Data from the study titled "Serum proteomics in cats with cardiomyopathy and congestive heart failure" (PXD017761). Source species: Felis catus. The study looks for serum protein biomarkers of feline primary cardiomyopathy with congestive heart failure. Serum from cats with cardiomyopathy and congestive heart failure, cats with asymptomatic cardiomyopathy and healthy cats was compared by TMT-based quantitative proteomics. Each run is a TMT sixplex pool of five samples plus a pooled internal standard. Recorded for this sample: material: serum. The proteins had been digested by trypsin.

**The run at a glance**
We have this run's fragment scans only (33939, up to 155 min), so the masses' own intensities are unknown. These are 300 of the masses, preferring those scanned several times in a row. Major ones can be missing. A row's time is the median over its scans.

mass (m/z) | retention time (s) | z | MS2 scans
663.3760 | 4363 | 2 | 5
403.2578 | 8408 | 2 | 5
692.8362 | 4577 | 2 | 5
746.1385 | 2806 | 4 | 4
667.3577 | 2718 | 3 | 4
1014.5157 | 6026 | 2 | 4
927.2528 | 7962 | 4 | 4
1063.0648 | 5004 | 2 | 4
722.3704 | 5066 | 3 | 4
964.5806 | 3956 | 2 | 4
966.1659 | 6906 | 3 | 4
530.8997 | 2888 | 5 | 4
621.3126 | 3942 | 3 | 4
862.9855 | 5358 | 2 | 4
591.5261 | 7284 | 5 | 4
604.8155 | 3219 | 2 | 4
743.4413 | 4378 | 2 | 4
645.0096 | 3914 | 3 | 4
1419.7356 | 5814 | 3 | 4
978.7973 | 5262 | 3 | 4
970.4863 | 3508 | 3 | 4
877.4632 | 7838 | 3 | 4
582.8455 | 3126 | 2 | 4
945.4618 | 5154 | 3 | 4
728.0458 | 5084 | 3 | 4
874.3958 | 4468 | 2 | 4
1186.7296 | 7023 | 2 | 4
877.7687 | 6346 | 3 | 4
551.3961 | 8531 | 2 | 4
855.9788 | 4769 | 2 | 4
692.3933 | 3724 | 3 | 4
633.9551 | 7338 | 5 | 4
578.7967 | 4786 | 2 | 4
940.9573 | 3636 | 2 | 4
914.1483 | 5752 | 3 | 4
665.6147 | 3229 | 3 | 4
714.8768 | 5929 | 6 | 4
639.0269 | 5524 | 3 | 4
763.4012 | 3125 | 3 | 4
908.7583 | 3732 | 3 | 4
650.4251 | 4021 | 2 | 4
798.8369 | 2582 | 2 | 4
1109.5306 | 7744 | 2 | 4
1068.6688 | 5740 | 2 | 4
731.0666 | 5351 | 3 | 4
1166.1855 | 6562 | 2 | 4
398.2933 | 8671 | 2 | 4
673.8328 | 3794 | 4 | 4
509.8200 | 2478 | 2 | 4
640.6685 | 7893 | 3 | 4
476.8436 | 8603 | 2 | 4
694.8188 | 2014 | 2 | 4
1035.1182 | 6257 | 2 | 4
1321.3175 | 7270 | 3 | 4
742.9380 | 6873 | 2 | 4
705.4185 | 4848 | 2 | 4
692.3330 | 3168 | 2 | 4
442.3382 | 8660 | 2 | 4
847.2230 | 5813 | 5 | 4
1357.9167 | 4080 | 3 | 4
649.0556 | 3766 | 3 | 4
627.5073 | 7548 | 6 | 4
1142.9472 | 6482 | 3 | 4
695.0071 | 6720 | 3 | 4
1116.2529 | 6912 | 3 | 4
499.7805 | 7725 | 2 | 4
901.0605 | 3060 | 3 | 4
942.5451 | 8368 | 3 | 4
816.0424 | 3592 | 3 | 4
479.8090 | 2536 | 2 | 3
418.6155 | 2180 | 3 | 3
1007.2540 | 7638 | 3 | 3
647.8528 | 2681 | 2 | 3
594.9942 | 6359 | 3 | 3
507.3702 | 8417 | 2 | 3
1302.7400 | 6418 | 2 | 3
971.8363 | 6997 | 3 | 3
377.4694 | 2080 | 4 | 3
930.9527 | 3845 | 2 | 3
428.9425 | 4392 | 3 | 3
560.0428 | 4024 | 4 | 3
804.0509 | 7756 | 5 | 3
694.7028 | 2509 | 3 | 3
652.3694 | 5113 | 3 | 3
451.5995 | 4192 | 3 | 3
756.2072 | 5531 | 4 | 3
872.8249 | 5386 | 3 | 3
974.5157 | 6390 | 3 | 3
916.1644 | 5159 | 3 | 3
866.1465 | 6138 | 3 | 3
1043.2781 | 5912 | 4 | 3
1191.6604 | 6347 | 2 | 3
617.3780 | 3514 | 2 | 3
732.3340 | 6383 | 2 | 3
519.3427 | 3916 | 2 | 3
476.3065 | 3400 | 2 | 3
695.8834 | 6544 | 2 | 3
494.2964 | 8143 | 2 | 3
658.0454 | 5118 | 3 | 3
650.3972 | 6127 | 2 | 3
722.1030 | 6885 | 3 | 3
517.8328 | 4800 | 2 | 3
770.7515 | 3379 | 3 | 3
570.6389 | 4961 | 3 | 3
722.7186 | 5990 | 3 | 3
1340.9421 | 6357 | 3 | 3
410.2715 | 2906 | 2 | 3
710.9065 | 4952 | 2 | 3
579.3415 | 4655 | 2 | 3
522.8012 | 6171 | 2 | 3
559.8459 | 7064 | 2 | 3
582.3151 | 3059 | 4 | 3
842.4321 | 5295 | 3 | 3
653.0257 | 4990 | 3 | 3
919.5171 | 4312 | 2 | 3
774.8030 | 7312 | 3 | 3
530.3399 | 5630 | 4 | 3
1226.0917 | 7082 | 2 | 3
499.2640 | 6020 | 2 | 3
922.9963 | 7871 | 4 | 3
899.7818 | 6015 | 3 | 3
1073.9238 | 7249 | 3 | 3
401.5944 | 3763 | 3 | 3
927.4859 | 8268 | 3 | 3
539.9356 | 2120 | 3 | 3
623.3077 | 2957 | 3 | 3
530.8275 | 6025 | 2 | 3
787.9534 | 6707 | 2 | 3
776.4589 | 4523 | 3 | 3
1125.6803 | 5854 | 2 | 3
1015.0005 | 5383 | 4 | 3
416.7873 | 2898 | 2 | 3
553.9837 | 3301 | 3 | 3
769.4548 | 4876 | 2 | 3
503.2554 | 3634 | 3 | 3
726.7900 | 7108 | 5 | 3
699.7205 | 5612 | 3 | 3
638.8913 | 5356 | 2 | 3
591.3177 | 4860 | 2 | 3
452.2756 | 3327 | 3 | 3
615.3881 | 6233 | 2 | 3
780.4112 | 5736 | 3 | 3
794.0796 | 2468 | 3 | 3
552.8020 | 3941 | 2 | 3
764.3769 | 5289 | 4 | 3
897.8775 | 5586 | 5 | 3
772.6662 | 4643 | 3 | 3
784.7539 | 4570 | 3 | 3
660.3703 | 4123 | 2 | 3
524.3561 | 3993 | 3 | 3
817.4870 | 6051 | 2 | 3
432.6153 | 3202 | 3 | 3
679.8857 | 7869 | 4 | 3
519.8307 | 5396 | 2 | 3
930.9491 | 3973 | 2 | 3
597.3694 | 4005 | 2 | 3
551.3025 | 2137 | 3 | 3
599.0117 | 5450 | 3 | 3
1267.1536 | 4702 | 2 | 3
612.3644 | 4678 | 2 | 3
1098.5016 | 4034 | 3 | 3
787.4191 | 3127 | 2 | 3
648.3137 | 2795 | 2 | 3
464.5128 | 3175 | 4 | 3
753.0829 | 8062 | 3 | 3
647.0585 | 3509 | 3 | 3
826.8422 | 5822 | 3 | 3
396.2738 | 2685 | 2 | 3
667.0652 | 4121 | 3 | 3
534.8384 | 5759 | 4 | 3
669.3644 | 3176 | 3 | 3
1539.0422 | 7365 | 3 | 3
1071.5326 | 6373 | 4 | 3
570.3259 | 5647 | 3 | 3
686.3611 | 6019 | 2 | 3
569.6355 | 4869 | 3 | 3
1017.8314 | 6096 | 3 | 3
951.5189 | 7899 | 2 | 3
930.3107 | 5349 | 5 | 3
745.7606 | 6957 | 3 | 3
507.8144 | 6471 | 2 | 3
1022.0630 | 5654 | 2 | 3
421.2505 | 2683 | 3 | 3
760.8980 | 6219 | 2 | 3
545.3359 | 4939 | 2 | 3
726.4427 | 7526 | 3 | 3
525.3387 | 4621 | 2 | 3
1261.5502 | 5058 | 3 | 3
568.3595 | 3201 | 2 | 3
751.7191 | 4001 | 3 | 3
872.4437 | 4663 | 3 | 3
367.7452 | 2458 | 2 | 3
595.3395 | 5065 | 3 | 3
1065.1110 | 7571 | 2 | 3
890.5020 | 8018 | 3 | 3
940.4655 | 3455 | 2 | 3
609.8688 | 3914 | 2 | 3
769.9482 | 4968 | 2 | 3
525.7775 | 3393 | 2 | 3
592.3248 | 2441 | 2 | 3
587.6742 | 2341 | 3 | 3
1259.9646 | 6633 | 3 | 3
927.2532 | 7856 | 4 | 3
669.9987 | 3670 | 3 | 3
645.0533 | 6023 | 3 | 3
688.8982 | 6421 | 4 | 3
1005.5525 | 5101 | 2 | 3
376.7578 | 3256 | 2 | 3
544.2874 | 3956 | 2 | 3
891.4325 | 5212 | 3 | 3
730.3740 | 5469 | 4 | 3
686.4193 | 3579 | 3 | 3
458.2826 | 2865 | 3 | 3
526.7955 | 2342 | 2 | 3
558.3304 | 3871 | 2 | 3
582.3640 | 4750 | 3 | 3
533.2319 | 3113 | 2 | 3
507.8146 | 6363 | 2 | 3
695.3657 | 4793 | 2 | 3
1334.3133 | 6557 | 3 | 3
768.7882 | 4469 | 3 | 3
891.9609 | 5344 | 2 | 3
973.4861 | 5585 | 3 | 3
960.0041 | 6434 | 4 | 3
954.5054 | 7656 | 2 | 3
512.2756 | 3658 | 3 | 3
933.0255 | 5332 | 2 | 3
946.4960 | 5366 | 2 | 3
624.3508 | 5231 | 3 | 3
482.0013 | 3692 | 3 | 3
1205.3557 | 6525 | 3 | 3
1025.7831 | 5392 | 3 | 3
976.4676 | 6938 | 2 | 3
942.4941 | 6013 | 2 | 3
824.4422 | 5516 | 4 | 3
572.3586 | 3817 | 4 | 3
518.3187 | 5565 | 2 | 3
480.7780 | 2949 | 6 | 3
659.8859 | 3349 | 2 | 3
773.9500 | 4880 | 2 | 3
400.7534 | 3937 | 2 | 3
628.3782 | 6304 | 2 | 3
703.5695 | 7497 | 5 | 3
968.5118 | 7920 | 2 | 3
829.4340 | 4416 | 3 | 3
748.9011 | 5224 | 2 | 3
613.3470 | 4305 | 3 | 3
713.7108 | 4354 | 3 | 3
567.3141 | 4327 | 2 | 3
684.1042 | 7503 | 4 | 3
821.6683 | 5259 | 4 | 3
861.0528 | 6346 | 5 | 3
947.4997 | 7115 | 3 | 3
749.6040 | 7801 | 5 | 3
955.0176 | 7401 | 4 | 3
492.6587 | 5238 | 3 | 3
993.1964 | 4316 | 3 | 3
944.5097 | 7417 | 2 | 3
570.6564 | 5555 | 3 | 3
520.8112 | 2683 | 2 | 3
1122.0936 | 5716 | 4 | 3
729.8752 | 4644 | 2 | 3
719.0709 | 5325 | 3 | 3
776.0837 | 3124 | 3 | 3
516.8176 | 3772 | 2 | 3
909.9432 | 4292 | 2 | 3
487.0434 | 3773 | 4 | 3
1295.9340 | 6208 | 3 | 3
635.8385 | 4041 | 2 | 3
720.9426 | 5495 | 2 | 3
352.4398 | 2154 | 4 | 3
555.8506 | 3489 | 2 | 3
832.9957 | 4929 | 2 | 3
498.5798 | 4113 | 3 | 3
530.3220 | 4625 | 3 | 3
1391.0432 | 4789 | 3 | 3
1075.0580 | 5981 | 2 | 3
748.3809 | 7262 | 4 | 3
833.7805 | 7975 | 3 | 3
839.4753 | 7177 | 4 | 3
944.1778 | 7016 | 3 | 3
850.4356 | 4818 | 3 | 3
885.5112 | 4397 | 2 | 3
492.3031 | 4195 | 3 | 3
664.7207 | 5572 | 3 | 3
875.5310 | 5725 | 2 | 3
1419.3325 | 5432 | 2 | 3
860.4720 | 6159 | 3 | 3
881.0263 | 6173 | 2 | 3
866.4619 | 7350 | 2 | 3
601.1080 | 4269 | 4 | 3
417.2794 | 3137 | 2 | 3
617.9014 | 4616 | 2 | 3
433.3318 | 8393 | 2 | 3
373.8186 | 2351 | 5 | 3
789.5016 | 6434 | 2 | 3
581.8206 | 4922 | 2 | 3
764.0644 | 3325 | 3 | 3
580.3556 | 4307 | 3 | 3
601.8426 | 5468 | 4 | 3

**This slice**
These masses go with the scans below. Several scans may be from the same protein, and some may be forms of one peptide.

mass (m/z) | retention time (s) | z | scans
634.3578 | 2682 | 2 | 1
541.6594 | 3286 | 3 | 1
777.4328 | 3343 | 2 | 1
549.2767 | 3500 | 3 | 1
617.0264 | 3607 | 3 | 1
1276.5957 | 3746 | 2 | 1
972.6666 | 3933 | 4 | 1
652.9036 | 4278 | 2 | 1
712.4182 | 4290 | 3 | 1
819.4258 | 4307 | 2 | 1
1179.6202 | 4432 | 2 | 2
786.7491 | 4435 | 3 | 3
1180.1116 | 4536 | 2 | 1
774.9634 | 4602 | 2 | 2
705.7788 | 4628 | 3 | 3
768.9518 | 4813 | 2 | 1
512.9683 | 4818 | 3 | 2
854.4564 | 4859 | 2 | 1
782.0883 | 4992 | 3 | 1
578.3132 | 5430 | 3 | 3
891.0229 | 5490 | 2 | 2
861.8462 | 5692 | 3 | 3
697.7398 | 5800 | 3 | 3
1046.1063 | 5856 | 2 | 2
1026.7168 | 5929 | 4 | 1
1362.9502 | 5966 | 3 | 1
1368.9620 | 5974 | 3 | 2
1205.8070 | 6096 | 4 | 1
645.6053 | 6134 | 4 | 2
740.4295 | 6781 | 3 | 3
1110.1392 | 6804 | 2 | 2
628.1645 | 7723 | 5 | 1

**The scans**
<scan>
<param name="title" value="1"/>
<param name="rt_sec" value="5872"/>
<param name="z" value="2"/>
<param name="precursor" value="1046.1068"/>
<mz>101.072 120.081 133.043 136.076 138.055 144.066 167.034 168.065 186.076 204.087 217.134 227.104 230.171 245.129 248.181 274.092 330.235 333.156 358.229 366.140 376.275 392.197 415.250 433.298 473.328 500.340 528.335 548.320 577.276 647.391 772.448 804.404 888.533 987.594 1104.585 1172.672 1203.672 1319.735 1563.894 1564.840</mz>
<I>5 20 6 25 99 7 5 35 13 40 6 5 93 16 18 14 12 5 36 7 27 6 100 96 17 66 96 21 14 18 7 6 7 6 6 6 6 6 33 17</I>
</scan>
Explained peaks: 101.072 imm. Q, 120.081 imm. F, 217.134 int. PF-CO, 230.171 tag ion, 245.129 int. PF, 330.235 a(1)+, 333.156 int. FGQ, 358.229 b(1)+, 376.275 y(1)+, 392.197 int. PFF, 415.250 b(2)+, 433.298 y(2)+, 500.340 a(3)+, 528.335 b(3)+, 548.320 y(3)+, 577.276 int. PFFGQ, 647.391 y(4)+, 772.448 b(5)+, 888.533 y(6)+, 987.594 y(7)+, 1104.585 b(8)+, 1172.672 y(9)+, 1203.672 b(9)+, 1319.735 y(10)+, 1563.894 y(12)+
Possible identities:
* (+229.16)-QGIPFFGQVQLVDGK(+229.16): confident, 99%
Protein: Alpha-2-macroglobulin (A2M, A0ABI7YCN6)

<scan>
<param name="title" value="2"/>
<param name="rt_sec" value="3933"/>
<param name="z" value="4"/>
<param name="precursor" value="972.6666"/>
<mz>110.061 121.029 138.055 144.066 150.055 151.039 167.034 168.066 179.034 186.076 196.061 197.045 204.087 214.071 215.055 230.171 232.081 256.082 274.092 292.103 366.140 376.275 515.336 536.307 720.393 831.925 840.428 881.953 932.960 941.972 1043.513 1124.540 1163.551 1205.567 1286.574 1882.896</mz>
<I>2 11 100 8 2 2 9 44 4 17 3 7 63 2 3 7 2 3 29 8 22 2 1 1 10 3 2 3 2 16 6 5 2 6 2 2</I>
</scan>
Explained peaks: 138.055 HexNAc fragment oxonium, 144.066 HexNAc fragment oxonium, 168.066 HexNAc-2H2O oxonium, 186.076 HexNAc-H2O oxonium, 204.087 HexNAc oxonium, 230.171 tag ion, 274.092 NeuAc-H2O oxonium, 292.103 NeuAc oxonium, 366.140 HexHexNAc oxonium, 376.275 y(1)+, 536.307 y(2)+, 720.393 y(4)+, 840.428 Y0++, 941.972 Y1++, 1043.513 Y2++, 1124.540 Y3++, 1205.567 Y4++, 1286.574 b(10)-H2O+
Possible identities:
* (+229.16)-SGNWSAQPSC(+57.02)K(+229.16) plus an N-glycan near 2206 Da; its composition is open, taking the precursor as the M+2 isotope peak: fairly confident, 90%
Protein: Beta-2-glycoprotein 1 (APOH, A0ABI7X0U0)

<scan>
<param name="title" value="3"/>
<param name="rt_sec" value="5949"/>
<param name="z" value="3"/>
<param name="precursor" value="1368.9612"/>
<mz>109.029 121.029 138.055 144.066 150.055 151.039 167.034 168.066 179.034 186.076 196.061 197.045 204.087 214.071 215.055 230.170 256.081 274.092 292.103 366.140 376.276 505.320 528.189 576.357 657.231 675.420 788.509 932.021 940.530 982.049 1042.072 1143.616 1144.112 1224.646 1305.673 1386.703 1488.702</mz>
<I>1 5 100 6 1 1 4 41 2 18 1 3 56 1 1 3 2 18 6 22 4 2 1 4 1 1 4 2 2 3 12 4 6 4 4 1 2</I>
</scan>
Explained peaks: 138.055 HexNAc fragment oxonium, 144.066 HexNAc fragment oxonium, 168.066 HexNAc-2H2O oxonium, 186.076 HexNAc-H2O oxonium, 204.087 HexNAc oxonium, 230.170 tag ion, 366.140 HexHexNAc oxonium, 376.276 y(1)+, 505.320 y(2)+, 528.189 Hex2HexNAc oxonium, 576.357 y(3)+, 675.420 y(4)+, 788.509 y(5)+, 940.530 Y0++, 1042.072 Y1++, 1143.616 Y2++, 1144.112 Y2++ 13C, 1224.646 Y3++, 1305.673 Y4++
Possible identities:
* (+229.16)-GNQSLFTDLVAEK(+229.16) carrying about 2223 Da of N-glycan of unsettled composition, taking the precursor as the M+2 isotope peak: fairly confident, 90%
Protein: Alpha-2-macroglobulin (A2M, A0ABI7YCN6)

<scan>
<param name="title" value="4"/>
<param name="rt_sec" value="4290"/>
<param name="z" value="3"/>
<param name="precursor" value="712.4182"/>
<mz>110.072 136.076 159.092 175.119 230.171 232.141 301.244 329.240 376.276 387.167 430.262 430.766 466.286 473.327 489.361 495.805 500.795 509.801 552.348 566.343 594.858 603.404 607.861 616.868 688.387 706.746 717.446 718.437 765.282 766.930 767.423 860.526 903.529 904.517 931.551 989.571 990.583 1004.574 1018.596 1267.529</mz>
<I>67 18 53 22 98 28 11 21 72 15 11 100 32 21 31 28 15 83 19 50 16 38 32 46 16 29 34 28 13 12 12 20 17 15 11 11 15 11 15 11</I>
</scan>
Explained peaks: 159.092 imm. W, 230.171 tag ion, 376.276 y(1)+, 430.766 b(4)++, 466.286 b(5)++, 489.361 y(2)+, 500.795 b(6)-H2O++, 509.801 b(6)++, 566.343 b(7)++, 603.404 y(3)+, 607.861 b(8)-H2O++, 616.868 b(8)++, 706.746 parent-NH3+++, 717.446 y(4)+, 766.930 b(10)++, 860.526 b(4)+, 903.529 y(5)+, 1004.574 y(6)+, 1018.596 b(6)+
Possible identities:
* (+229.16)-K(+229.16)SADASLTWNNLK(+229.16): leaning, 75%
* something unlisted: doubtful, 25%

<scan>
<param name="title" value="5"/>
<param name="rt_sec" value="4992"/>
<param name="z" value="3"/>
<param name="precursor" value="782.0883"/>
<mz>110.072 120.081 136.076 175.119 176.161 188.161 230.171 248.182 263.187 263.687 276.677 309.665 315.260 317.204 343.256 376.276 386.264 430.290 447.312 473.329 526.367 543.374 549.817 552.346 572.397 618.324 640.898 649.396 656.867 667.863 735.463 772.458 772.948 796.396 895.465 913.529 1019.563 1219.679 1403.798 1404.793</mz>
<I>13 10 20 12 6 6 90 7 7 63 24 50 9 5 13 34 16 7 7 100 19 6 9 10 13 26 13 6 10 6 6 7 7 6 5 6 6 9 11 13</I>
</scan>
Explained peaks: 120.081 imm. F, 230.171 tag ion, 317.204 b(1)+, 376.276 y(1)+, 430.290 b(2)+, 913.529 b(6)+
Possible identities:
* (+229.16)-SLERPTSATSMASDFRK(+229.16) isolated at M+2: tentative, 40%
* something unlisted: tentative, 60%
Protein: Sorbin and SH3 domain containing 2 (SORBS2, A0ABI7X4B2), if the peptide is right

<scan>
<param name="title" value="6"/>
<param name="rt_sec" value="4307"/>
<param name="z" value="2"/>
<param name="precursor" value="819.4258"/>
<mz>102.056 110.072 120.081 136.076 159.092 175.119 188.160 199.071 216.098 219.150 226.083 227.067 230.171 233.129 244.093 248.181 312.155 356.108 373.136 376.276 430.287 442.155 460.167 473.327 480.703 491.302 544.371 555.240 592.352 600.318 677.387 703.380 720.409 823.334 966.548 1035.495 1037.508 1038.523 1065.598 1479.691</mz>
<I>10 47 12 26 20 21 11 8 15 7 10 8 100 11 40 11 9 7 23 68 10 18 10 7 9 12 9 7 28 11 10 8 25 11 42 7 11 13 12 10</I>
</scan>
Explained peaks: 102.056 imm. E, 120.081 imm. F, 216.098 a(2)+, 226.083 b(2)-H2O+, 227.067 b(2)-NH3+, 230.171 tag ion, 244.093 b(2)+, 356.108 b(3)-NH3+, 373.136 b(3)+, 376.276 y(1)+, 442.155 b(4)-H2O+, 460.167 b(4)+, 491.302 y(2)+, 555.240 b(5)-H2O+, 592.352 y(3)+, 703.380 y(4)-NH3+, 720.409 y(4)+, 966.548 y(6)+
Possible identities:
* NEESLVFVQTDK(+229.16): fairly confident, 90%
Protein: Alpha-2-macroglobulin (A2M, A0ABI7YCN6)

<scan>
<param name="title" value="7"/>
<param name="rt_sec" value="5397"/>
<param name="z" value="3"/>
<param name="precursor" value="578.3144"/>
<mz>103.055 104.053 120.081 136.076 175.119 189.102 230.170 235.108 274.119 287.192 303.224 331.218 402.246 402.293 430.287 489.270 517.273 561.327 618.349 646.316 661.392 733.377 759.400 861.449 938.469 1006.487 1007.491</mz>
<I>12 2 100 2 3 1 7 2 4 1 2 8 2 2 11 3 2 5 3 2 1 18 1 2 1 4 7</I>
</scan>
Explained peaks: 120.081 imm. F, 175.119 y(1)+, 230.170 tag ion, 402.246 y(4)+, 489.270 b(2)+, 517.273 y(5)+, 646.316 y(6)+, 759.400 y(7)+, 861.449 b(6)+
Possible identities:
* (+229.16)-VC(+57.02)PFAGILEN(+0.98)GAVR: fairly confident, 95%
Protein: Beta-2-glycoprotein 1 (APOH, A0ABI7X0U0)

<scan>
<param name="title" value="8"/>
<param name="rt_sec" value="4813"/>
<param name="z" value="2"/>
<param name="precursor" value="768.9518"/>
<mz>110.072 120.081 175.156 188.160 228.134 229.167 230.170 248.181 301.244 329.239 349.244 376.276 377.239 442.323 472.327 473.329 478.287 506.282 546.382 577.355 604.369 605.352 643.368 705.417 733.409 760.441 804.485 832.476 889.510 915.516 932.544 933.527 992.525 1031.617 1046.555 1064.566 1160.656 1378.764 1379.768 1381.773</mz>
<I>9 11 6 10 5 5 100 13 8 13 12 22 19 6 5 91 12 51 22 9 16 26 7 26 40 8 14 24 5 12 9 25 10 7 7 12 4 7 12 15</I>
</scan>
Explained peaks: 120.081 imm. F, 228.134 int. VQ, 230.170 tag ion, 349.244 a(1)+, 376.276 y(1)+, 377.239 b(1)+, 473.329 y(2)+, 478.287 a(2)+, 506.282 b(2)+, 577.355 a(3)+, 604.369 y(3)+, 605.352 b(3)+, 705.417 y(4)+, 733.409 b(4)+, 760.441 parent-NH3++, 804.485 y(5)+, 832.476 b(5)+, 915.516 b(6)-H2O+, 932.544 y(6)+, 933.527 b(6)+, 1031.617 y(7)+, 1046.555 b(7)-H2O+, 1064.566 b(7)+, 1160.656 y(8)+
Possible identities:
* (+229.16)-FEVQVTMPK(+229.16): confident, 99%
Protein: Alpha-2-macroglobulin (A2M, A0ABI7YCN6)

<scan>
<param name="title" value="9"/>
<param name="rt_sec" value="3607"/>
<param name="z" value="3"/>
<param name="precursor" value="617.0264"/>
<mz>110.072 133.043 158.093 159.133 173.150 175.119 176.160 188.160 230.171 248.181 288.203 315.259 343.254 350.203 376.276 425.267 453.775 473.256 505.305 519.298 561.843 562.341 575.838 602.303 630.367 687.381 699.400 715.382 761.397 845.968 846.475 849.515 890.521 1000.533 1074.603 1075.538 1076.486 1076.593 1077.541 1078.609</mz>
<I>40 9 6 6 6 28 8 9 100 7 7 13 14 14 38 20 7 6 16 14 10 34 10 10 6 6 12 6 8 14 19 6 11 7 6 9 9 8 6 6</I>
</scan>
Explained peaks: 110.072 imm. H, 230.171 tag ion, 350.203 y(4)++, 376.276 y(1)+, 425.267 b(3)++, 453.775 b(4)++, 519.298 b(5)++, 562.341 y(3)+, 575.838 b(6)++, 699.400 y(4)+, 849.515 b(3)+, 1000.533 y(7)+
Possible identities:
* (+229.16)-FK(+229.16)DGMLHGEK(+229.16): confident, 99%
Protein: Beta-2-glycoprotein 1 (APOH, A0ABI7X0U0)

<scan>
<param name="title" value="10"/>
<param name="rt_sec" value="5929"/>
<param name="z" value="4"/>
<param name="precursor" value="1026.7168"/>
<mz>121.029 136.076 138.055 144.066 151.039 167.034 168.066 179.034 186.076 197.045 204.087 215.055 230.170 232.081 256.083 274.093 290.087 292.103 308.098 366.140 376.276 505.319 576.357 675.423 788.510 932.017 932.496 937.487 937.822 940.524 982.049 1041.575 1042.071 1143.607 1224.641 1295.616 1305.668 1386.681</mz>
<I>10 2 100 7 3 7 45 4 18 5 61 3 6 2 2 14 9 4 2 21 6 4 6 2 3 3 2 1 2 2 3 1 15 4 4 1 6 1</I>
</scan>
Explained peaks: 138.055 HexNAc fragment oxonium, 144.066 HexNAc fragment oxonium, 168.066 HexNAc-2H2O oxonium, 186.076 HexNAc-H2O oxonium, 204.087 HexNAc oxonium, 230.170 tag ion, 366.140 HexHexNAc oxonium, 376.276 y(1)+, 505.319 y(2)+, 576.357 y(3)+, 675.423 y(4)+, 788.510 y(5)+, 940.524 Y0++, 1042.071 Y1++, 1143.607 Y2++, 1224.641 Y3++, 1305.668 Y4++, 1386.681 Y5++
Possible identities:
* (+229.16)-GNQSLFTDLVAEK(+229.16), glycosylated (about 2223 Da of glycan, composition uncertain), taking the precursor as the M+1 isotope peak: fairly confident, 90%
Protein: Alpha-2-macroglobulin (A2M, A0ABI7YCN6)

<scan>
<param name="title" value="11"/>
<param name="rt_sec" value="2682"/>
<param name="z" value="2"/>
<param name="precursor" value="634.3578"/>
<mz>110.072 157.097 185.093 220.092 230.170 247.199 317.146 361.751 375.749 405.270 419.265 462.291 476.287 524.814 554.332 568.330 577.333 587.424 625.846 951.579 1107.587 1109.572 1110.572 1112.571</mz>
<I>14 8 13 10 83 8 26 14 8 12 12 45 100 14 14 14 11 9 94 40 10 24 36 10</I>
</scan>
Explained peaks: 157.097 int. PS-CO, 185.093 int. PS, 220.092 y(2)+, 230.170 tag ion, 317.146 y(3)+, 476.287 b(4)++, 524.814 b(5)++, 568.330 b(6)++, 587.424 b(1)+, 625.846 parent-NH3++
Possible identities:
* (+229.16)-K(+229.16)YSNPSN: fairly confident, 95%
Protein: Alpha-2-macroglobulin (A2M, A0ABI7YCN6)

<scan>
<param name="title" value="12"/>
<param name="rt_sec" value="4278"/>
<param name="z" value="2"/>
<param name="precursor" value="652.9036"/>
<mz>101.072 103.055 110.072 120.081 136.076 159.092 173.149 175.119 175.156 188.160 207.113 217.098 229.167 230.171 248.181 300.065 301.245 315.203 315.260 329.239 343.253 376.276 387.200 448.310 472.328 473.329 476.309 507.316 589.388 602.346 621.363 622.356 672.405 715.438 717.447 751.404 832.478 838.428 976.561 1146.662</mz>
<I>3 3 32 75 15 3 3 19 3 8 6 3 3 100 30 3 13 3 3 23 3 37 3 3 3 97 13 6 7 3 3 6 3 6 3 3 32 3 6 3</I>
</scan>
Explained peaks: 101.072 imm. Q, 120.081 imm. F, 230.171 tag ion, 301.245 a(1)+, 329.239 b(1)+, 376.276 y(1)+, 448.310 a(2)+, 473.329 y(2)+, 476.309 b(2)+, 589.388 b(3)+, 717.447 b(4)+, 832.478 b(5)+, 976.561 y(6)+
Possible identities:
* (+229.16)-VFIQDPK(+229.16): confident, 98%
Protein: Alpha-2-macroglobulin (A2M, A0ABI7YCN6)

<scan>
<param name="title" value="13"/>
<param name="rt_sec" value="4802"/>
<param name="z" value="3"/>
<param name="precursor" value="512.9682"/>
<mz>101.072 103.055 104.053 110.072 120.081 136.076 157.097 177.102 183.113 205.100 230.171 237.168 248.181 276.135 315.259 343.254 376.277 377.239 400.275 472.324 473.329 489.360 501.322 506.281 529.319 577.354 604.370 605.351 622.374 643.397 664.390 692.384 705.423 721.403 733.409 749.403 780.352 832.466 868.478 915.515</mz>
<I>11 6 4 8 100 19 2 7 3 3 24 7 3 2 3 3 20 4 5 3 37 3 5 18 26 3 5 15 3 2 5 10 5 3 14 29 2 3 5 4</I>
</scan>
Same neutral mass as scan 8, in a different charge state and at about the same time. The peaks in common include scan 8's b(1)+, b(2)+, b(3)+, b(4)+, y(1)+, y(2)+, y(3)+ and y(4)+.
Explained peaks: 101.072 imm. Q, 104.053 imm. M, 120.081 imm. F, 230.171 tag ion, 237.168 y(2)++, 376.277 y(1)+, 377.239 b(1)+, 473.329 y(2)+, 506.281 b(2)+, 577.354 a(3)+, 604.370 y(3)+, 605.351 b(3)+, 705.423 y(4)+, 733.409 b(4)+, 915.515 b(6)-H2O+
Possible identities:
* (+229.16)-FEVQVTMPK(+229.16): confident, 99%
Protein: Alpha-2-macroglobulin (A2M, A0ABI7YCN6)

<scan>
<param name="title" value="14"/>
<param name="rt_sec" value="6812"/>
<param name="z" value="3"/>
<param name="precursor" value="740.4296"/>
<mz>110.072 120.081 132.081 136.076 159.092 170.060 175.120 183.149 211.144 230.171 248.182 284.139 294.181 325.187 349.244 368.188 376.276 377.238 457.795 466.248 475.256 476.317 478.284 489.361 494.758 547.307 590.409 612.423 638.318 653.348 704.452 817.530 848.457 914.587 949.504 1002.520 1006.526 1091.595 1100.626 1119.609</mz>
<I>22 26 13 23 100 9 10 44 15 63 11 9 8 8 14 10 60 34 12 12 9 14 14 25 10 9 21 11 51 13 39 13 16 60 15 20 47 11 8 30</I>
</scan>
Explained peaks: 120.081 imm. F, 159.092 imm. W, 183.149 int. PL-CO, 211.144 int. PL, 230.171 tag ion, 284.139 int. WP, 325.187 int. PIN, 349.244 a(1)+, 376.276 y(1)+, 377.238 b(1)+, 457.795 y(6)++, 478.284 b(2)+, 489.361 y(2)+, 590.409 y(3)+, 638.318 b(3)+, 704.452 y(4)+, 817.530 y(5)+, 848.457 b(5)+, 914.587 y(6)+, 949.504 b(6)+, 1006.526 b(7)+, 1119.609 b(8)+
Possible identities:
* (+229.16)-FTC(+57.02)PLTGIWPINTLK(+229.16): confident, 99%
Protein: Beta-2-glycoprotein 1 (APOH, A0ABI7X0U0)

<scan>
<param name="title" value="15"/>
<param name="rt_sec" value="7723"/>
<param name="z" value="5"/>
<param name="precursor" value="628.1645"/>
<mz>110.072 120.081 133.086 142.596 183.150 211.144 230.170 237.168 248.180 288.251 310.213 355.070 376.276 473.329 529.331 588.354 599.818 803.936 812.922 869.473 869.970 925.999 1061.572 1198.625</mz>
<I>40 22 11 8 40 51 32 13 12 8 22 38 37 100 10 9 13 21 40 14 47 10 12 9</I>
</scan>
Explained peaks: 110.072 imm. H, 120.081 imm. F, 183.150 int. PL-CO, 211.144 int. PL, 230.170 tag ion, 237.168 y(2)++, 310.213 int. PLV, 376.276 y(1)+, 473.329 y(2)+, 588.354 y(3)+, 599.818 b(9)++, 803.936 b(13)-H2O++, 812.922 b(13)++, 869.473 b(14)++, 869.970 b(14)++ 13C, 925.999 b(15)++, 1061.572 b(8)+, 1198.625 b(9)+
Possible identities:
* (+229.16)-VVSLDGNFHPLSELIPLVFIQDPK(+229.16) isolated at M+1: fairly confident, 90%
Protein: Alpha-2-macroglobulin (A2M, A0ABI7YCN6)

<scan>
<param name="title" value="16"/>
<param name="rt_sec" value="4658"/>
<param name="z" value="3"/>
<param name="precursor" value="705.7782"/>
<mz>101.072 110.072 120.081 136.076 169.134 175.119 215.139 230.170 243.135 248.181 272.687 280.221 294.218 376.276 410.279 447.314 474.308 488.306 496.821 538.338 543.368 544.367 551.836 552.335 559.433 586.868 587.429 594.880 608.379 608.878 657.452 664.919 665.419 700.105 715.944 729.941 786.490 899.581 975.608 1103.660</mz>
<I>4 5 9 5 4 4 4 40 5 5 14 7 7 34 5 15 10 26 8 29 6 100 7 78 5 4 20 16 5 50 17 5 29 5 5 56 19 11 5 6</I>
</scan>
Explained peaks: 230.170 tag ion, 272.687 y(3)++, 376.276 y(1)+, 447.314 y(2)+, 544.367 y(3)+, 657.452 y(4)+
Possible identities:
* (+229.16)-GTPEK(+229.16)EK(+229.16)LPAK(+229.16) isolated at M+1: doubtful, 35%
* something unlisted: leaning, 65%
Protein: Sorbin and SH3 domain containing 2 (SORBS2, A0ABI7X4B2), if the peptide is right

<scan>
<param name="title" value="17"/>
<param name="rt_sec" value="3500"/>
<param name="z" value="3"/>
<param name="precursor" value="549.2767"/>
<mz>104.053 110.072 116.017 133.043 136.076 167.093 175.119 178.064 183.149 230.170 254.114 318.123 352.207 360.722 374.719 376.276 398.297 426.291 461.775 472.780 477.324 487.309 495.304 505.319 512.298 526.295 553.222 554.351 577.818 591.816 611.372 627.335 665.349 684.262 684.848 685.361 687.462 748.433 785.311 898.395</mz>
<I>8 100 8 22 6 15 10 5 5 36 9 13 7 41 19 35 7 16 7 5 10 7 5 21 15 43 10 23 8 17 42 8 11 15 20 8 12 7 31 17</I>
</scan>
Explained peaks: 104.053 imm. M, 110.072 imm. H, 133.043 imm. C(cam), 175.119 y(1)+, 230.170 tag ion, 318.123 y(2)-NH3+, 374.719 b(5)++, 398.297 a(2)+, 426.291 b(2)+, 472.780 b(7)-H2O++, 553.222 y(4)+, 554.351 b(3)+, 611.372 b(4)+, 684.262 y(5)+, 748.433 b(5)+, 785.311 y(6)+, 898.395 y(7)+
Possible identities:
* (+229.16)-PVQGHLTMSMC(+57.02)R: confident, 99%
Protein: Alpha-2-macroglobulin (A2M, A0ABI7YCN6)

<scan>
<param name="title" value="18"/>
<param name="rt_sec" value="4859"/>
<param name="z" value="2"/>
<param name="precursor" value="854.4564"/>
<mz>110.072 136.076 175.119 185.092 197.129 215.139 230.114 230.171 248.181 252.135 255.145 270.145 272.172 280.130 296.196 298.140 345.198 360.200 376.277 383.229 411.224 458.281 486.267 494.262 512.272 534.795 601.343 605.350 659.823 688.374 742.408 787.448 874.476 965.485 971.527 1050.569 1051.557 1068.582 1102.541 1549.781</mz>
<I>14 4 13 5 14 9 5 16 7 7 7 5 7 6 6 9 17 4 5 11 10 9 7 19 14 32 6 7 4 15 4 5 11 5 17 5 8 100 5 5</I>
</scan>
Explained peaks: 110.072 imm. H, 175.119 y(1)+, 230.171 tag ion, 255.145 y(2)-NH3+, 272.172 y(2)+, 345.198 b(1)+, 458.281 b(2)+, 601.343 y(5)-H2O+, 605.350 b(3)+, 659.823 b(9)-H2O++, 688.374 y(6)-H2O+, 742.408 b(4)+, 787.448 y(7)-H2O+, 965.485 y(8)+, 1102.541 y(9)+
Possible identities:
* (+229.16)-DLFHC(+57.02)VSFTVPR isolated at M+1: confident, 99%
Protein: Alpha-2-macroglobulin (A2M, A0ABI7YCN6)

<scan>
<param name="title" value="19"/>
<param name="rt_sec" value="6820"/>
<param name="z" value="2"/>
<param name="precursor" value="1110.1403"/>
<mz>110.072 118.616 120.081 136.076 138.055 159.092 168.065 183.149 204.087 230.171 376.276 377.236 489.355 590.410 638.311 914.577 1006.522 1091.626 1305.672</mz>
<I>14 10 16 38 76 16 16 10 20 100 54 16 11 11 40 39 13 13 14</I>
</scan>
The same neutral mass as scan 14, in a different charge state and at about the same time. Recurring here: scan 14's b(1)+, b(3)+, b(7)+, y(1)+, y(2)+, y(3)+ and y(6)+.
Explained peaks: 120.081 imm. F, 159.092 imm. W, 230.171 tag ion, 376.276 y(1)+, 377.236 b(1)+, 489.355 y(2)+, 590.410 y(3)+, 638.311 b(3)+, 914.577 y(6)+, 1006.522 b(7)+, 1305.672 b(9)+
Possible identities:
* (+229.16)-FTC(+57.02)PLTGIWPINTLK(+229.16): confident, 99%
Protein: Beta-2-glycoprotein 1 (APOH, A0ABI7X0U0)

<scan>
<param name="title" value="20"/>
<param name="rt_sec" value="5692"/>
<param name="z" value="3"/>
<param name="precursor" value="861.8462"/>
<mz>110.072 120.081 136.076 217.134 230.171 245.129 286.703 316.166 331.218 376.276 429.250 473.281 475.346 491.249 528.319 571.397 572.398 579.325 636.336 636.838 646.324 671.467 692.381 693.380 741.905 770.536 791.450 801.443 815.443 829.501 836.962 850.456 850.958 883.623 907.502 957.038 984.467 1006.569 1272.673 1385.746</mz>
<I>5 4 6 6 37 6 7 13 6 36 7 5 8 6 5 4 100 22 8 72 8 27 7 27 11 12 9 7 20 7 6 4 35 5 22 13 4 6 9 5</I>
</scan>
Explained peaks: 120.081 imm. F, 217.134 int. PF-CO, 230.171 tag ion, 245.129 int. PF, 286.703 y(3)++, 316.166 int. PFA, 331.218 b(1)+, 376.276 y(1)+, 429.250 int. LPFA, 473.281 b(4)++, 475.346 y(2)+, 491.249 b(2)+, 528.319 int. PFAIV, 572.398 y(3)+, 579.325 b(6)++, 636.838 b(7)++, 671.467 y(4)+, 693.380 b(8)++, 741.905 b(9)++, 770.536 y(5)+, 815.443 b(10)++, 850.958 b(11)++, 883.623 y(6)+, 907.502 b(12)++, 957.038 b(13)++, 1006.569 b(14)++, 1272.673 b(7)+, 1385.746 b(8)+
Possible identities:
* (+229.16)-TC(+57.02)PK(+229.16)PDDLPFAIVVPVK(+229.16): confident, 99%
Protein: Beta-2-glycoprotein 1 (APOH, A0ABI7X0U0)

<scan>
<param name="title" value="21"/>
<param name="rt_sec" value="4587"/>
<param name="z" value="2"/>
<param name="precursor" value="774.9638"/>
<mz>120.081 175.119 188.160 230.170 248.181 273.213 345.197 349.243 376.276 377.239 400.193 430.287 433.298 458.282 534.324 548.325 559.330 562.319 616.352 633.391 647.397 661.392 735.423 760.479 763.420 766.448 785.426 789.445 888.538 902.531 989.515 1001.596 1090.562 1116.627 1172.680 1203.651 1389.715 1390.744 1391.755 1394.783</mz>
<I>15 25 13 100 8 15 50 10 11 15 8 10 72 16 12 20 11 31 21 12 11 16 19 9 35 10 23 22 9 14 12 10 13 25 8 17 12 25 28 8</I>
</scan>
Against scan 1, the neutral mass is about 542.29 Da lighter. Recurring here: scan 1's y(1)+, y(2)+, y(3)+, y(4)+, y(6)+ and y(9)+. Shifted by that mass: scan 1's b(9)+ to 661.392 (b(4)+ here).
Explained peaks: 120.081 imm. F, 230.170 tag ion, 349.243 a(1)+, 376.276 y(1)+, 377.239 b(1)+, 433.298 y(2)+, 534.324 a(3)+, 548.325 y(3)+, 562.319 b(3)+, 633.391 a(4)+, 647.397 y(4)+, 661.392 b(4)+, 760.479 y(5)+, 766.448 parent-NH3++, 789.445 b(5)+, 888.538 y(6)+, 902.531 b(6)+, 1001.596 b(7)+, 1116.627 b(8)+, 1172.680 y(9)+
Possible identities:
* (+229.16)-FGQVQLVDGK(+229.16): confident, 99%
Protein: Alpha-2-macroglobulin (A2M, A0ABI7YCN6)

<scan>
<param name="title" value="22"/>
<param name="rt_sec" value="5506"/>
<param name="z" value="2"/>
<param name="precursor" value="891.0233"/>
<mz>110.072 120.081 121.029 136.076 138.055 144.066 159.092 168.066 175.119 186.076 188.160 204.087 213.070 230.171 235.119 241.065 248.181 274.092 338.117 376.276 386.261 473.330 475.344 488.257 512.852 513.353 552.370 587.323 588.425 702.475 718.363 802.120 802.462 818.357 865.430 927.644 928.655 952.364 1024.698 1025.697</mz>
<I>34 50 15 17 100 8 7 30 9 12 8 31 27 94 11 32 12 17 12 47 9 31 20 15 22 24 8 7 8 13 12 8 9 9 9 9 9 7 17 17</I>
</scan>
Explained peaks: 120.081 imm. F, 230.171 tag ion, 376.276 y(1)+, 475.344 y(2)+, 488.257 b(2)+, 587.323 b(3)+, 702.475 y(4)+, 718.363 b(4)+, 865.430 b(5)+
Possible identities:
* (+229.16)-EEVMFLTVQVK(+229.16): confident, 99%
Protein: Alpha-2-macroglobulin (A2M, A0ABI7YCN6)

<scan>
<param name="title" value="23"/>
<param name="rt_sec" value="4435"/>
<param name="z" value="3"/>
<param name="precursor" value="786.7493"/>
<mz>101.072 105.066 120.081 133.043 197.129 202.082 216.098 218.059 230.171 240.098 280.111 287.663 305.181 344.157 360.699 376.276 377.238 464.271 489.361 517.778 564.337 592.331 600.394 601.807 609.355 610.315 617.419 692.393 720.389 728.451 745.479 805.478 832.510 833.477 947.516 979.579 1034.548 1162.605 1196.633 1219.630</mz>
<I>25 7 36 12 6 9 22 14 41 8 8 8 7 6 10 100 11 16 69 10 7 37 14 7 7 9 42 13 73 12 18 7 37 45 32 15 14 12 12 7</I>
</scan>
Explained peaks: 101.072 imm. Q, 120.081 imm. F, 133.043 imm. C(cam), 202.082 int. NS, 216.098 int. SQ, 218.059 int. GC(+57.02), 230.171 tag ion, 344.157 int. SQQ, 376.276 y(1)+, 377.238 b(1)+, 464.271 b(2)+, 489.361 y(2)+, 564.337 a(3)+, 592.331 b(3)+, 600.394 y(3)-NH3+, 617.419 y(3)+, 692.393 a(4)+, 720.389 b(4)+, 728.451 y(4)-NH3+, 745.479 y(4)+, 805.478 a(5)+, 832.510 y(5)+, 833.477 b(5)+, 947.516 b(6)+, 979.579 y(6)+, 1034.548 b(7)+, 1162.605 b(8)+, 1196.633 y(8)+, 1219.630 b(9)+
Possible identities:
* (+229.16)-FSQQLNSQGC(+57.02)FSQQIK(+229.16): confident, 99%
Protein: Alpha-2-macroglobulin (A2M, A0ABI7YCN6)

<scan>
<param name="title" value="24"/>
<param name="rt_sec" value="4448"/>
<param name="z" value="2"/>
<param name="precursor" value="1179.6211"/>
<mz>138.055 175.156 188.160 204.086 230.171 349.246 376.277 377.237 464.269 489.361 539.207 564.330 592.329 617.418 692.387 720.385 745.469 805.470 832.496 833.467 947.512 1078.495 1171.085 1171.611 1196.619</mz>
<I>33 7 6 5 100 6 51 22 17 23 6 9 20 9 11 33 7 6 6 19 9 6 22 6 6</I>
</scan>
The same neutral mass as scan 23, in a different charge state and at about the same time. The peaks in common include that scan's b(5)+, b(6)+, y(1)+, y(2)+, y(3)+, y(4)+, y(5)+ and y(8)+.
Explained peaks: 230.171 tag ion, 349.246 a(1)+, 376.277 y(1)+, 377.237 b(1)+, 464.269 b(2)+, 489.361 y(2)+, 564.330 a(3)+, 592.329 b(3)+, 617.418 y(3)+, 692.387 a(4)+, 720.385 b(4)+, 745.469 y(4)+, 805.470 a(5)+, 832.496 y(5)+, 833.467 b(5)+, 947.512 b(6)+, 1171.085 parent-NH3++, 1196.619 y(8)+
Possible identities:
* (+229.16)-FSQQLNSQGC(+57.02)FSQQIK(+229.16): confident, 99%
Protein: Alpha-2-macroglobulin (A2M, A0ABI7YCN6)

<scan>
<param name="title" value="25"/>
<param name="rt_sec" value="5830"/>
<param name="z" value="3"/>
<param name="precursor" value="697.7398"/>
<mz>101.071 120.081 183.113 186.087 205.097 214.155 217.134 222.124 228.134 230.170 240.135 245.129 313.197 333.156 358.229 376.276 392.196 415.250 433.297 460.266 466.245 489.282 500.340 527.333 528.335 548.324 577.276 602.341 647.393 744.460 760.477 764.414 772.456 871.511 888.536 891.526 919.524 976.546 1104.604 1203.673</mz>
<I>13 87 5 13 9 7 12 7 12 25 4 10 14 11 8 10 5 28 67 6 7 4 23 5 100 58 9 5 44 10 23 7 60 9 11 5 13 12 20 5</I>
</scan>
The same neutral mass as scan 1, at another charge. The peaks in common include that scan's b(5)+, b(8)+, b(9)+, y(1)+, y(2)+, y(3)+, y(4)+ and y(6)+.
Explained peaks: 101.071 imm. Q, 120.081 imm. F, 186.087 int. GQ, 205.097 int. FG, 217.134 int. PF-CO, 228.134 int. QV, 230.170 tag ion, 245.129 int. PF, 333.156 int. FGQ, 358.229 b(1)+, 376.276 y(1)+, 392.196 int. PFF, 415.250 b(2)+, 433.297 y(2)+, 500.340 a(3)+, 528.335 b(3)+, 548.324 y(3)+, 577.276 int. PFFGQ, 647.393 y(4)+, 744.460 a(5)+, 760.477 y(5)+, 772.456 b(5)+, 871.511 y(6)-NH3+, 888.536 y(6)+, 891.526 a(6)+, 919.524 b(6)+, 976.546 b(7)+, 1104.604 b(8)+, 1203.673 b(9)+
Possible identities:
* (+229.16)-QGIPFFGQVQLVDGK(+229.16): confident, 99%
Protein: Alpha-2-macroglobulin (A2M, A0ABI7YCN6)

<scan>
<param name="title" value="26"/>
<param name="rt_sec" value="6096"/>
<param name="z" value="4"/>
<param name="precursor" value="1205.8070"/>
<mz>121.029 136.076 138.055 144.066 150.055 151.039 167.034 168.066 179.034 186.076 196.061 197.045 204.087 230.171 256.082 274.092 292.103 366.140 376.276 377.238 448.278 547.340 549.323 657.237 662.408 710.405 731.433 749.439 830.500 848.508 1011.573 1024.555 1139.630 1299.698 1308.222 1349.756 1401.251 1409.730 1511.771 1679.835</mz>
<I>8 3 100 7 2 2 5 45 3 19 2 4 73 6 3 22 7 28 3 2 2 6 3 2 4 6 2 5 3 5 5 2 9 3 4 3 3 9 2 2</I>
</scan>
Explained peaks: no assignments
Possible identities: no confident match

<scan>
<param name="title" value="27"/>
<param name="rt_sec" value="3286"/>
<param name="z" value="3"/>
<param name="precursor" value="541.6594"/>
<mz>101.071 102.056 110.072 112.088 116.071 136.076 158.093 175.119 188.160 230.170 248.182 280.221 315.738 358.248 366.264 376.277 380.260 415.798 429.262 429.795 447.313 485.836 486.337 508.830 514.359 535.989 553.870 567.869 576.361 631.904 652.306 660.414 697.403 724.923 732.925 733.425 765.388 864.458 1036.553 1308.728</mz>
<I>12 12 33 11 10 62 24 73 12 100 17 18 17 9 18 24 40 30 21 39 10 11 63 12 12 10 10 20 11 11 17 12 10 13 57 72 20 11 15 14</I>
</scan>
Explained peaks: 101.071 imm. Q, 102.056 imm. E, 112.088 imm. R-NH3, 136.076 imm. Y, 158.093 y(1)-NH3+, 175.119 y(1)+, 230.170 tag ion, 380.260 b(3)++, 429.795 b(4)++, 486.337 b(5)++, 535.989 parent-NH3+++, 567.869 b(6)++, 631.904 b(7)++, 652.306 y(5)+, 660.414 b(8)++, 724.923 b(9)++, 765.388 y(6)+, 864.458 y(7)+, 1036.553 y(9)+
Possible identities:
* (+229.16)-K(+229.16)ATVLYQGER: confident, 99%
Protein: Beta-2-glycoprotein 1 (APOH, A0ABI7X0U0)

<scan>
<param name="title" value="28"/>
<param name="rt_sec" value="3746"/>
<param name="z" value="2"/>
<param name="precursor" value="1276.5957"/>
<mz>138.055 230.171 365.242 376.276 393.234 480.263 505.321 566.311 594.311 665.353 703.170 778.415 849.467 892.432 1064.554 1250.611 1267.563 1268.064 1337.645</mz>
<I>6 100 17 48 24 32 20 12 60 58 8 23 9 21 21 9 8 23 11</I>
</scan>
Explained peaks: 230.171 tag ion, 365.242 a(1)+, 376.276 y(1)+, 393.234 b(1)+, 480.263 b(2)+, 505.321 y(2)+, 566.311 a(3)+, 594.311 b(3)+, 665.353 y(3)+, 849.467 y(5)+, 892.432 b(6)+, 1064.554 y(7)+, 1250.611 y(9)+, 1267.563 parent-H2O++, 1268.064 parent-NH3++, 1337.645 y(10)+
Possible identities:
* (+229.16)-YSNPSNC(+57.02)YSGESQAIC(+57.02)EK(+229.16): confident, 99%
Protein: Alpha-2-macroglobulin (A2M, A0ABI7YCN6)

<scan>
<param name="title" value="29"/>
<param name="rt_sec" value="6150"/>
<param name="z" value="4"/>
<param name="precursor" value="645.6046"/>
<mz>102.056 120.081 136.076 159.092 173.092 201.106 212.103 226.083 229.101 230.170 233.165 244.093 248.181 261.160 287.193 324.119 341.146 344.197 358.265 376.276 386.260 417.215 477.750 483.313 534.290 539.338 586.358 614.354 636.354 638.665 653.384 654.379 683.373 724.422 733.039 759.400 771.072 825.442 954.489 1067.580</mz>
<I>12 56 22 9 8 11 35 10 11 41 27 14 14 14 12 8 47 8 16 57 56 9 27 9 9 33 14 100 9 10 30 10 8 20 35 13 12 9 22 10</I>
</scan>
Explained peaks: 102.056 imm. E, 120.081 imm. F, 136.076 imm. Y, 173.092 int. TA, 201.106 int. PM-CO, 212.103 int. PN, 226.083 int. NE-H2O, 229.101 int. PM, 230.170 tag ion, 233.165 int. IF-CO, 244.093 int. NE, 261.160 int. IF, 287.193 b(1)+, 341.146 int. PNE, 358.265 a(2)+, 376.276 y(1)+, 386.260 b(2)+, 483.313 b(3)+, 539.338 y(2)+, 586.358 a(4)+, 614.354 b(4)+, 636.354 y(3)-NH3+, 653.384 y(3)+, 724.422 y(4)+, 825.442 b(6)+, 954.489 b(7)+, 1067.580 b(8)+
Possible identities:
* (+229.16)-GVPMPNELIFITANEANYK(+229.16): confident, 99%
Protein: Alpha-2-macroglobulin (A2M, A0ABI7YCN6)

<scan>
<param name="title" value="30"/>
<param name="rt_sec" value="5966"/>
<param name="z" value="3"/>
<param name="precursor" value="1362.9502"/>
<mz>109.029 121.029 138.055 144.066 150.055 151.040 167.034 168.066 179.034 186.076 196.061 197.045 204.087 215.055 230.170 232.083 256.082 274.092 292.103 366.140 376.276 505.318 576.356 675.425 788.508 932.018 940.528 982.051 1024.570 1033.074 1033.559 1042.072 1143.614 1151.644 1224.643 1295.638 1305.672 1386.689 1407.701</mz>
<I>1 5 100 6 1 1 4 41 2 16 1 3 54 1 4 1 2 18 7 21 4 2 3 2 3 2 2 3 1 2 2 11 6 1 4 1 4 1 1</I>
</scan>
Explained peaks: 138.055 HexNAc fragment oxonium, 144.066 HexNAc fragment oxonium, 168.066 HexNAc-2H2O oxonium, 186.076 HexNAc-H2O oxonium, 204.087 HexNAc oxonium, 230.170 tag ion, 274.092 NeuAc-H2O oxonium, 292.103 NeuAc oxonium, 366.140 HexHexNAc oxonium, 376.276 y(1)+, 505.318 y(2)+, 576.356 y(3)+, 675.425 y(4)+, 788.508 y(5)+, 940.528 Y0++, 1042.072 Y1++, 1143.614 Y2++, 1151.644 y(8)+, 1224.643 Y3++, 1305.672 Y4++, 1386.689 Y5++
Possible identities:
* (+229.16)-GN(+2204.77)QSLFTDLVAEK(+229.16) isolated at M+2: fairly confident, 90%
Protein: Alpha-2-macroglobulin (A2M, A0ABI7YCN6)

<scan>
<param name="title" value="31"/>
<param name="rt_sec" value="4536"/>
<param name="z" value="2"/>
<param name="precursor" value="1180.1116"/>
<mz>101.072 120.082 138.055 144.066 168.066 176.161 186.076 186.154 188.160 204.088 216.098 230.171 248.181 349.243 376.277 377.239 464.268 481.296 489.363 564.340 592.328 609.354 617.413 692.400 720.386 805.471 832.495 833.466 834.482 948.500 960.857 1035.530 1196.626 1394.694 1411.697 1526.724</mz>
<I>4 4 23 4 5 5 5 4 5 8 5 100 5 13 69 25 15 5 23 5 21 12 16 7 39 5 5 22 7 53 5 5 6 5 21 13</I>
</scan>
Compared with scan 24, this peptide measures about 0.98 Da heavier. Shared peaks include scan 24's b(3)+, b(4)+, b(5)+, y(1)+, y(2)+, y(3)+, y(5)+ and y(8)+. Moved by the same mass: that scan's b(6)+ to 948.500.
Explained peaks: 101.072 imm. Q, 120.082 imm. F, 216.098 int. SQ, 230.171 tag ion, 349.243 a(1)+, 376.277 y(1)+, 377.239 b(1)+, 464.268 b(2)+, 489.363 y(2)+, 564.340 a(3)+, 592.328 b(3)+, 617.413 y(3)+, 720.386 b(4)+, 805.471 a(5)+, 832.495 y(5)+, 833.466 b(5)+, 948.500 b(6)+, 1035.530 b(7)+, 1196.626 y(8)+, 1394.694 y(10)-NH3+, 1411.697 y(10)+, 1526.724 y(11)+
Possible identities:
* (+229.16)-FSQQLN(+0.98)SQGC(+57.02)FSQQIK(+229.16): confident, 99%
Protein: Alpha-2-macroglobulin (A2M, A0ABI7YCN6)

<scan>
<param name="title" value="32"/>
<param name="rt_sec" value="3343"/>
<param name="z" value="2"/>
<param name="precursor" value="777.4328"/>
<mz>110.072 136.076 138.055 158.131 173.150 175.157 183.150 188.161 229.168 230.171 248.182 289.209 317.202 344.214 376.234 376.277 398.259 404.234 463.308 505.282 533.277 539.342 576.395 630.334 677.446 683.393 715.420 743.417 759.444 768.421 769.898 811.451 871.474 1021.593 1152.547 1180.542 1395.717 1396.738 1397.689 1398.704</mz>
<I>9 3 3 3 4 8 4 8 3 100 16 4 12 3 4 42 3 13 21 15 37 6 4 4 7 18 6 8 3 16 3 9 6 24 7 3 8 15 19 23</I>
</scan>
Explained peaks: 136.076 imm. Y, 230.171 tag ion, 289.209 a(1)+, 317.202 b(1)+, 376.234 a(2)+, 376.277 y(1)+, 404.234 b(2)+, 505.282 a(3)+, 533.277 b(3)+, 539.342 y(2)+, 630.334 b(4)+, 683.393 y(4)+, 715.420 a(5)+, 743.417 b(5)+, 768.421 parent-H2O++, 811.451 y(5)+, 871.474 b(6)+, 1021.593 y(7)+
Possible identities:
* (+229.16)-SSEPIQGSYK(+229.16): confident, 99%
Protein: Alpha-2-macroglobulin (A2M, A0ABI7YCN6)

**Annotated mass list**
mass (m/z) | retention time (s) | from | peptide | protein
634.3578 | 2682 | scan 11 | (+229.16)-K(+229.16)YSNPSN | A2M
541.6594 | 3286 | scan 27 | (+229.16)-K(+229.16)ATVLYQGER | APOH
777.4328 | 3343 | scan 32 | (+229.16)-SSEPIQGSYK(+229.16) | A2M
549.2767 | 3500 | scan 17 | (+229.16)-PVQGHLTMSMC(+57.02)R | A2M
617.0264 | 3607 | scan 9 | (+229.16)-FK(+229.16)DGMLHGEK(+229.16) | APOH
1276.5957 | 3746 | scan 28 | (+229.16)-YSNPSNC(+57.02)YSGESQAIC(+57.02)EK(+229.16) | A2M
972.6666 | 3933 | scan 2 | (+229.16)-SGNWSAQPSC(+57.02)K(+229.16), glycosylated (about 2206 Da of glycan, composition uncertain), taking the precursor as the M+2 isotope peak | APOH
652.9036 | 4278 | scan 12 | (+229.16)-VFIQDPK(+229.16) | A2M
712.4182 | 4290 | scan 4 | (+229.16)-K(+229.16)SADASLTWNNLK(+229.16) (uncertain) | -
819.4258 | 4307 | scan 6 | NEESLVFVQTDK(+229.16) | A2M
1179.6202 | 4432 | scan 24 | (+229.16)-FSQQLNSQGC(+57.02)FSQQIK(+229.16) | A2M
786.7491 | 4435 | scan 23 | (+229.16)-FSQQLNSQGC(+57.02)FSQQIK(+229.16) | A2M
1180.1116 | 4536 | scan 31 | (+229.16)-FSQQLN(+0.98)SQGC(+57.02)FSQQIK(+229.16) | A2M
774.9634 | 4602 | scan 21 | (+229.16)-FGQVQLVDGK(+229.16) | A2M
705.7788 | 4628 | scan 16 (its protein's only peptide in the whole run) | (+229.16)-GTPEK(+229.16)EK(+229.16)LPAK(+229.16) isolated at M+1 (only a guess) | SORBS2, if the peptide is right (rests on one peptide)
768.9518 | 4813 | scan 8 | (+229.16)-FEVQVTMPK(+229.16) | A2M
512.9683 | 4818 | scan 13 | (+229.16)-FEVQVTMPK(+229.16) | A2M
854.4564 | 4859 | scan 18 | (+229.16)-DLFHC(+57.02)VSFTVPR isolated at M+1 | A2M
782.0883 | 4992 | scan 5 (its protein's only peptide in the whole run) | (+229.16)-SLERPTSATSMASDFRK(+229.16) isolated at M+2 (only a guess) | SORBS2, if the peptide is right (rests on one peptide)
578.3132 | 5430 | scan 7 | (+229.16)-VC(+57.02)PFAGILEN(+0.98)GAVR | APOH
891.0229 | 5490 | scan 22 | (+229.16)-EEVMFLTVQVK(+229.16) | A2M
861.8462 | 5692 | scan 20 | (+229.16)-TC(+57.02)PK(+229.16)PDDLPFAIVVPVK(+229.16) | APOH
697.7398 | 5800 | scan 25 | (+229.16)-QGIPFFGQVQLVDGK(+229.16) | A2M
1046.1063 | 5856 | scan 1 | (+229.16)-QGIPFFGQVQLVDGK(+229.16) | A2M
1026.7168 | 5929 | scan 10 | (+229.16)-GNQSLFTDLVAEK(+229.16) plus an N-glycan near 2223 Da; its composition is open, taking the precursor as the M+1 isotope peak | A2M
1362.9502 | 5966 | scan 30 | (+229.16)-GN(+2204.77)QSLFTDLVAEK(+229.16) isolated at M+2 | A2M
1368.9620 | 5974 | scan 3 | (+229.16)-GNQSLFTDLVAEK(+229.16) with an N-glycan of about 2223 Da, composition not settled, taking the precursor as the M+2 isotope peak | A2M
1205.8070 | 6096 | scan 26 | unknown | -
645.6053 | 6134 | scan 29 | (+229.16)-GVPMPNELIFITANEANYK(+229.16) | A2M
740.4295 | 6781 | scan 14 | (+229.16)-FTC(+57.02)PLTGIWPINTLK(+229.16) | APOH
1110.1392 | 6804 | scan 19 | (+229.16)-FTC(+57.02)PLTGIWPINTLK(+229.16) | APOH
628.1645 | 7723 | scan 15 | (+229.16)-VVSLDGNFHPLSELIPLVFIQDPK(+229.16) isolated at M+1 | A2M

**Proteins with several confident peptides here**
- Scans 1, 3, 6, 8, 10, 11, 12, 13, 15, 17, 18, 21, 22, 23, 24, 25, 28, 29, 30, 31 and 32: 15 peptides of Alpha-2-macroglobulin (A2M, A0ABI7YCN6). These scans cover residues 58-82, 87-97, 113-124, 137-160, 184-193, 218-226, 248-294 and 350-383 of its 1464 residues.
- Scans 2, 7, 9, 14, 19, 20 and 27: 6 peptides of Beta-2-glycoprotein 1 (APOH, A0ABI7X0U0). These scans cover residues 22-38, 64-78, 83-96, 251-261, 270-279 and 286-295 of its 345 residues.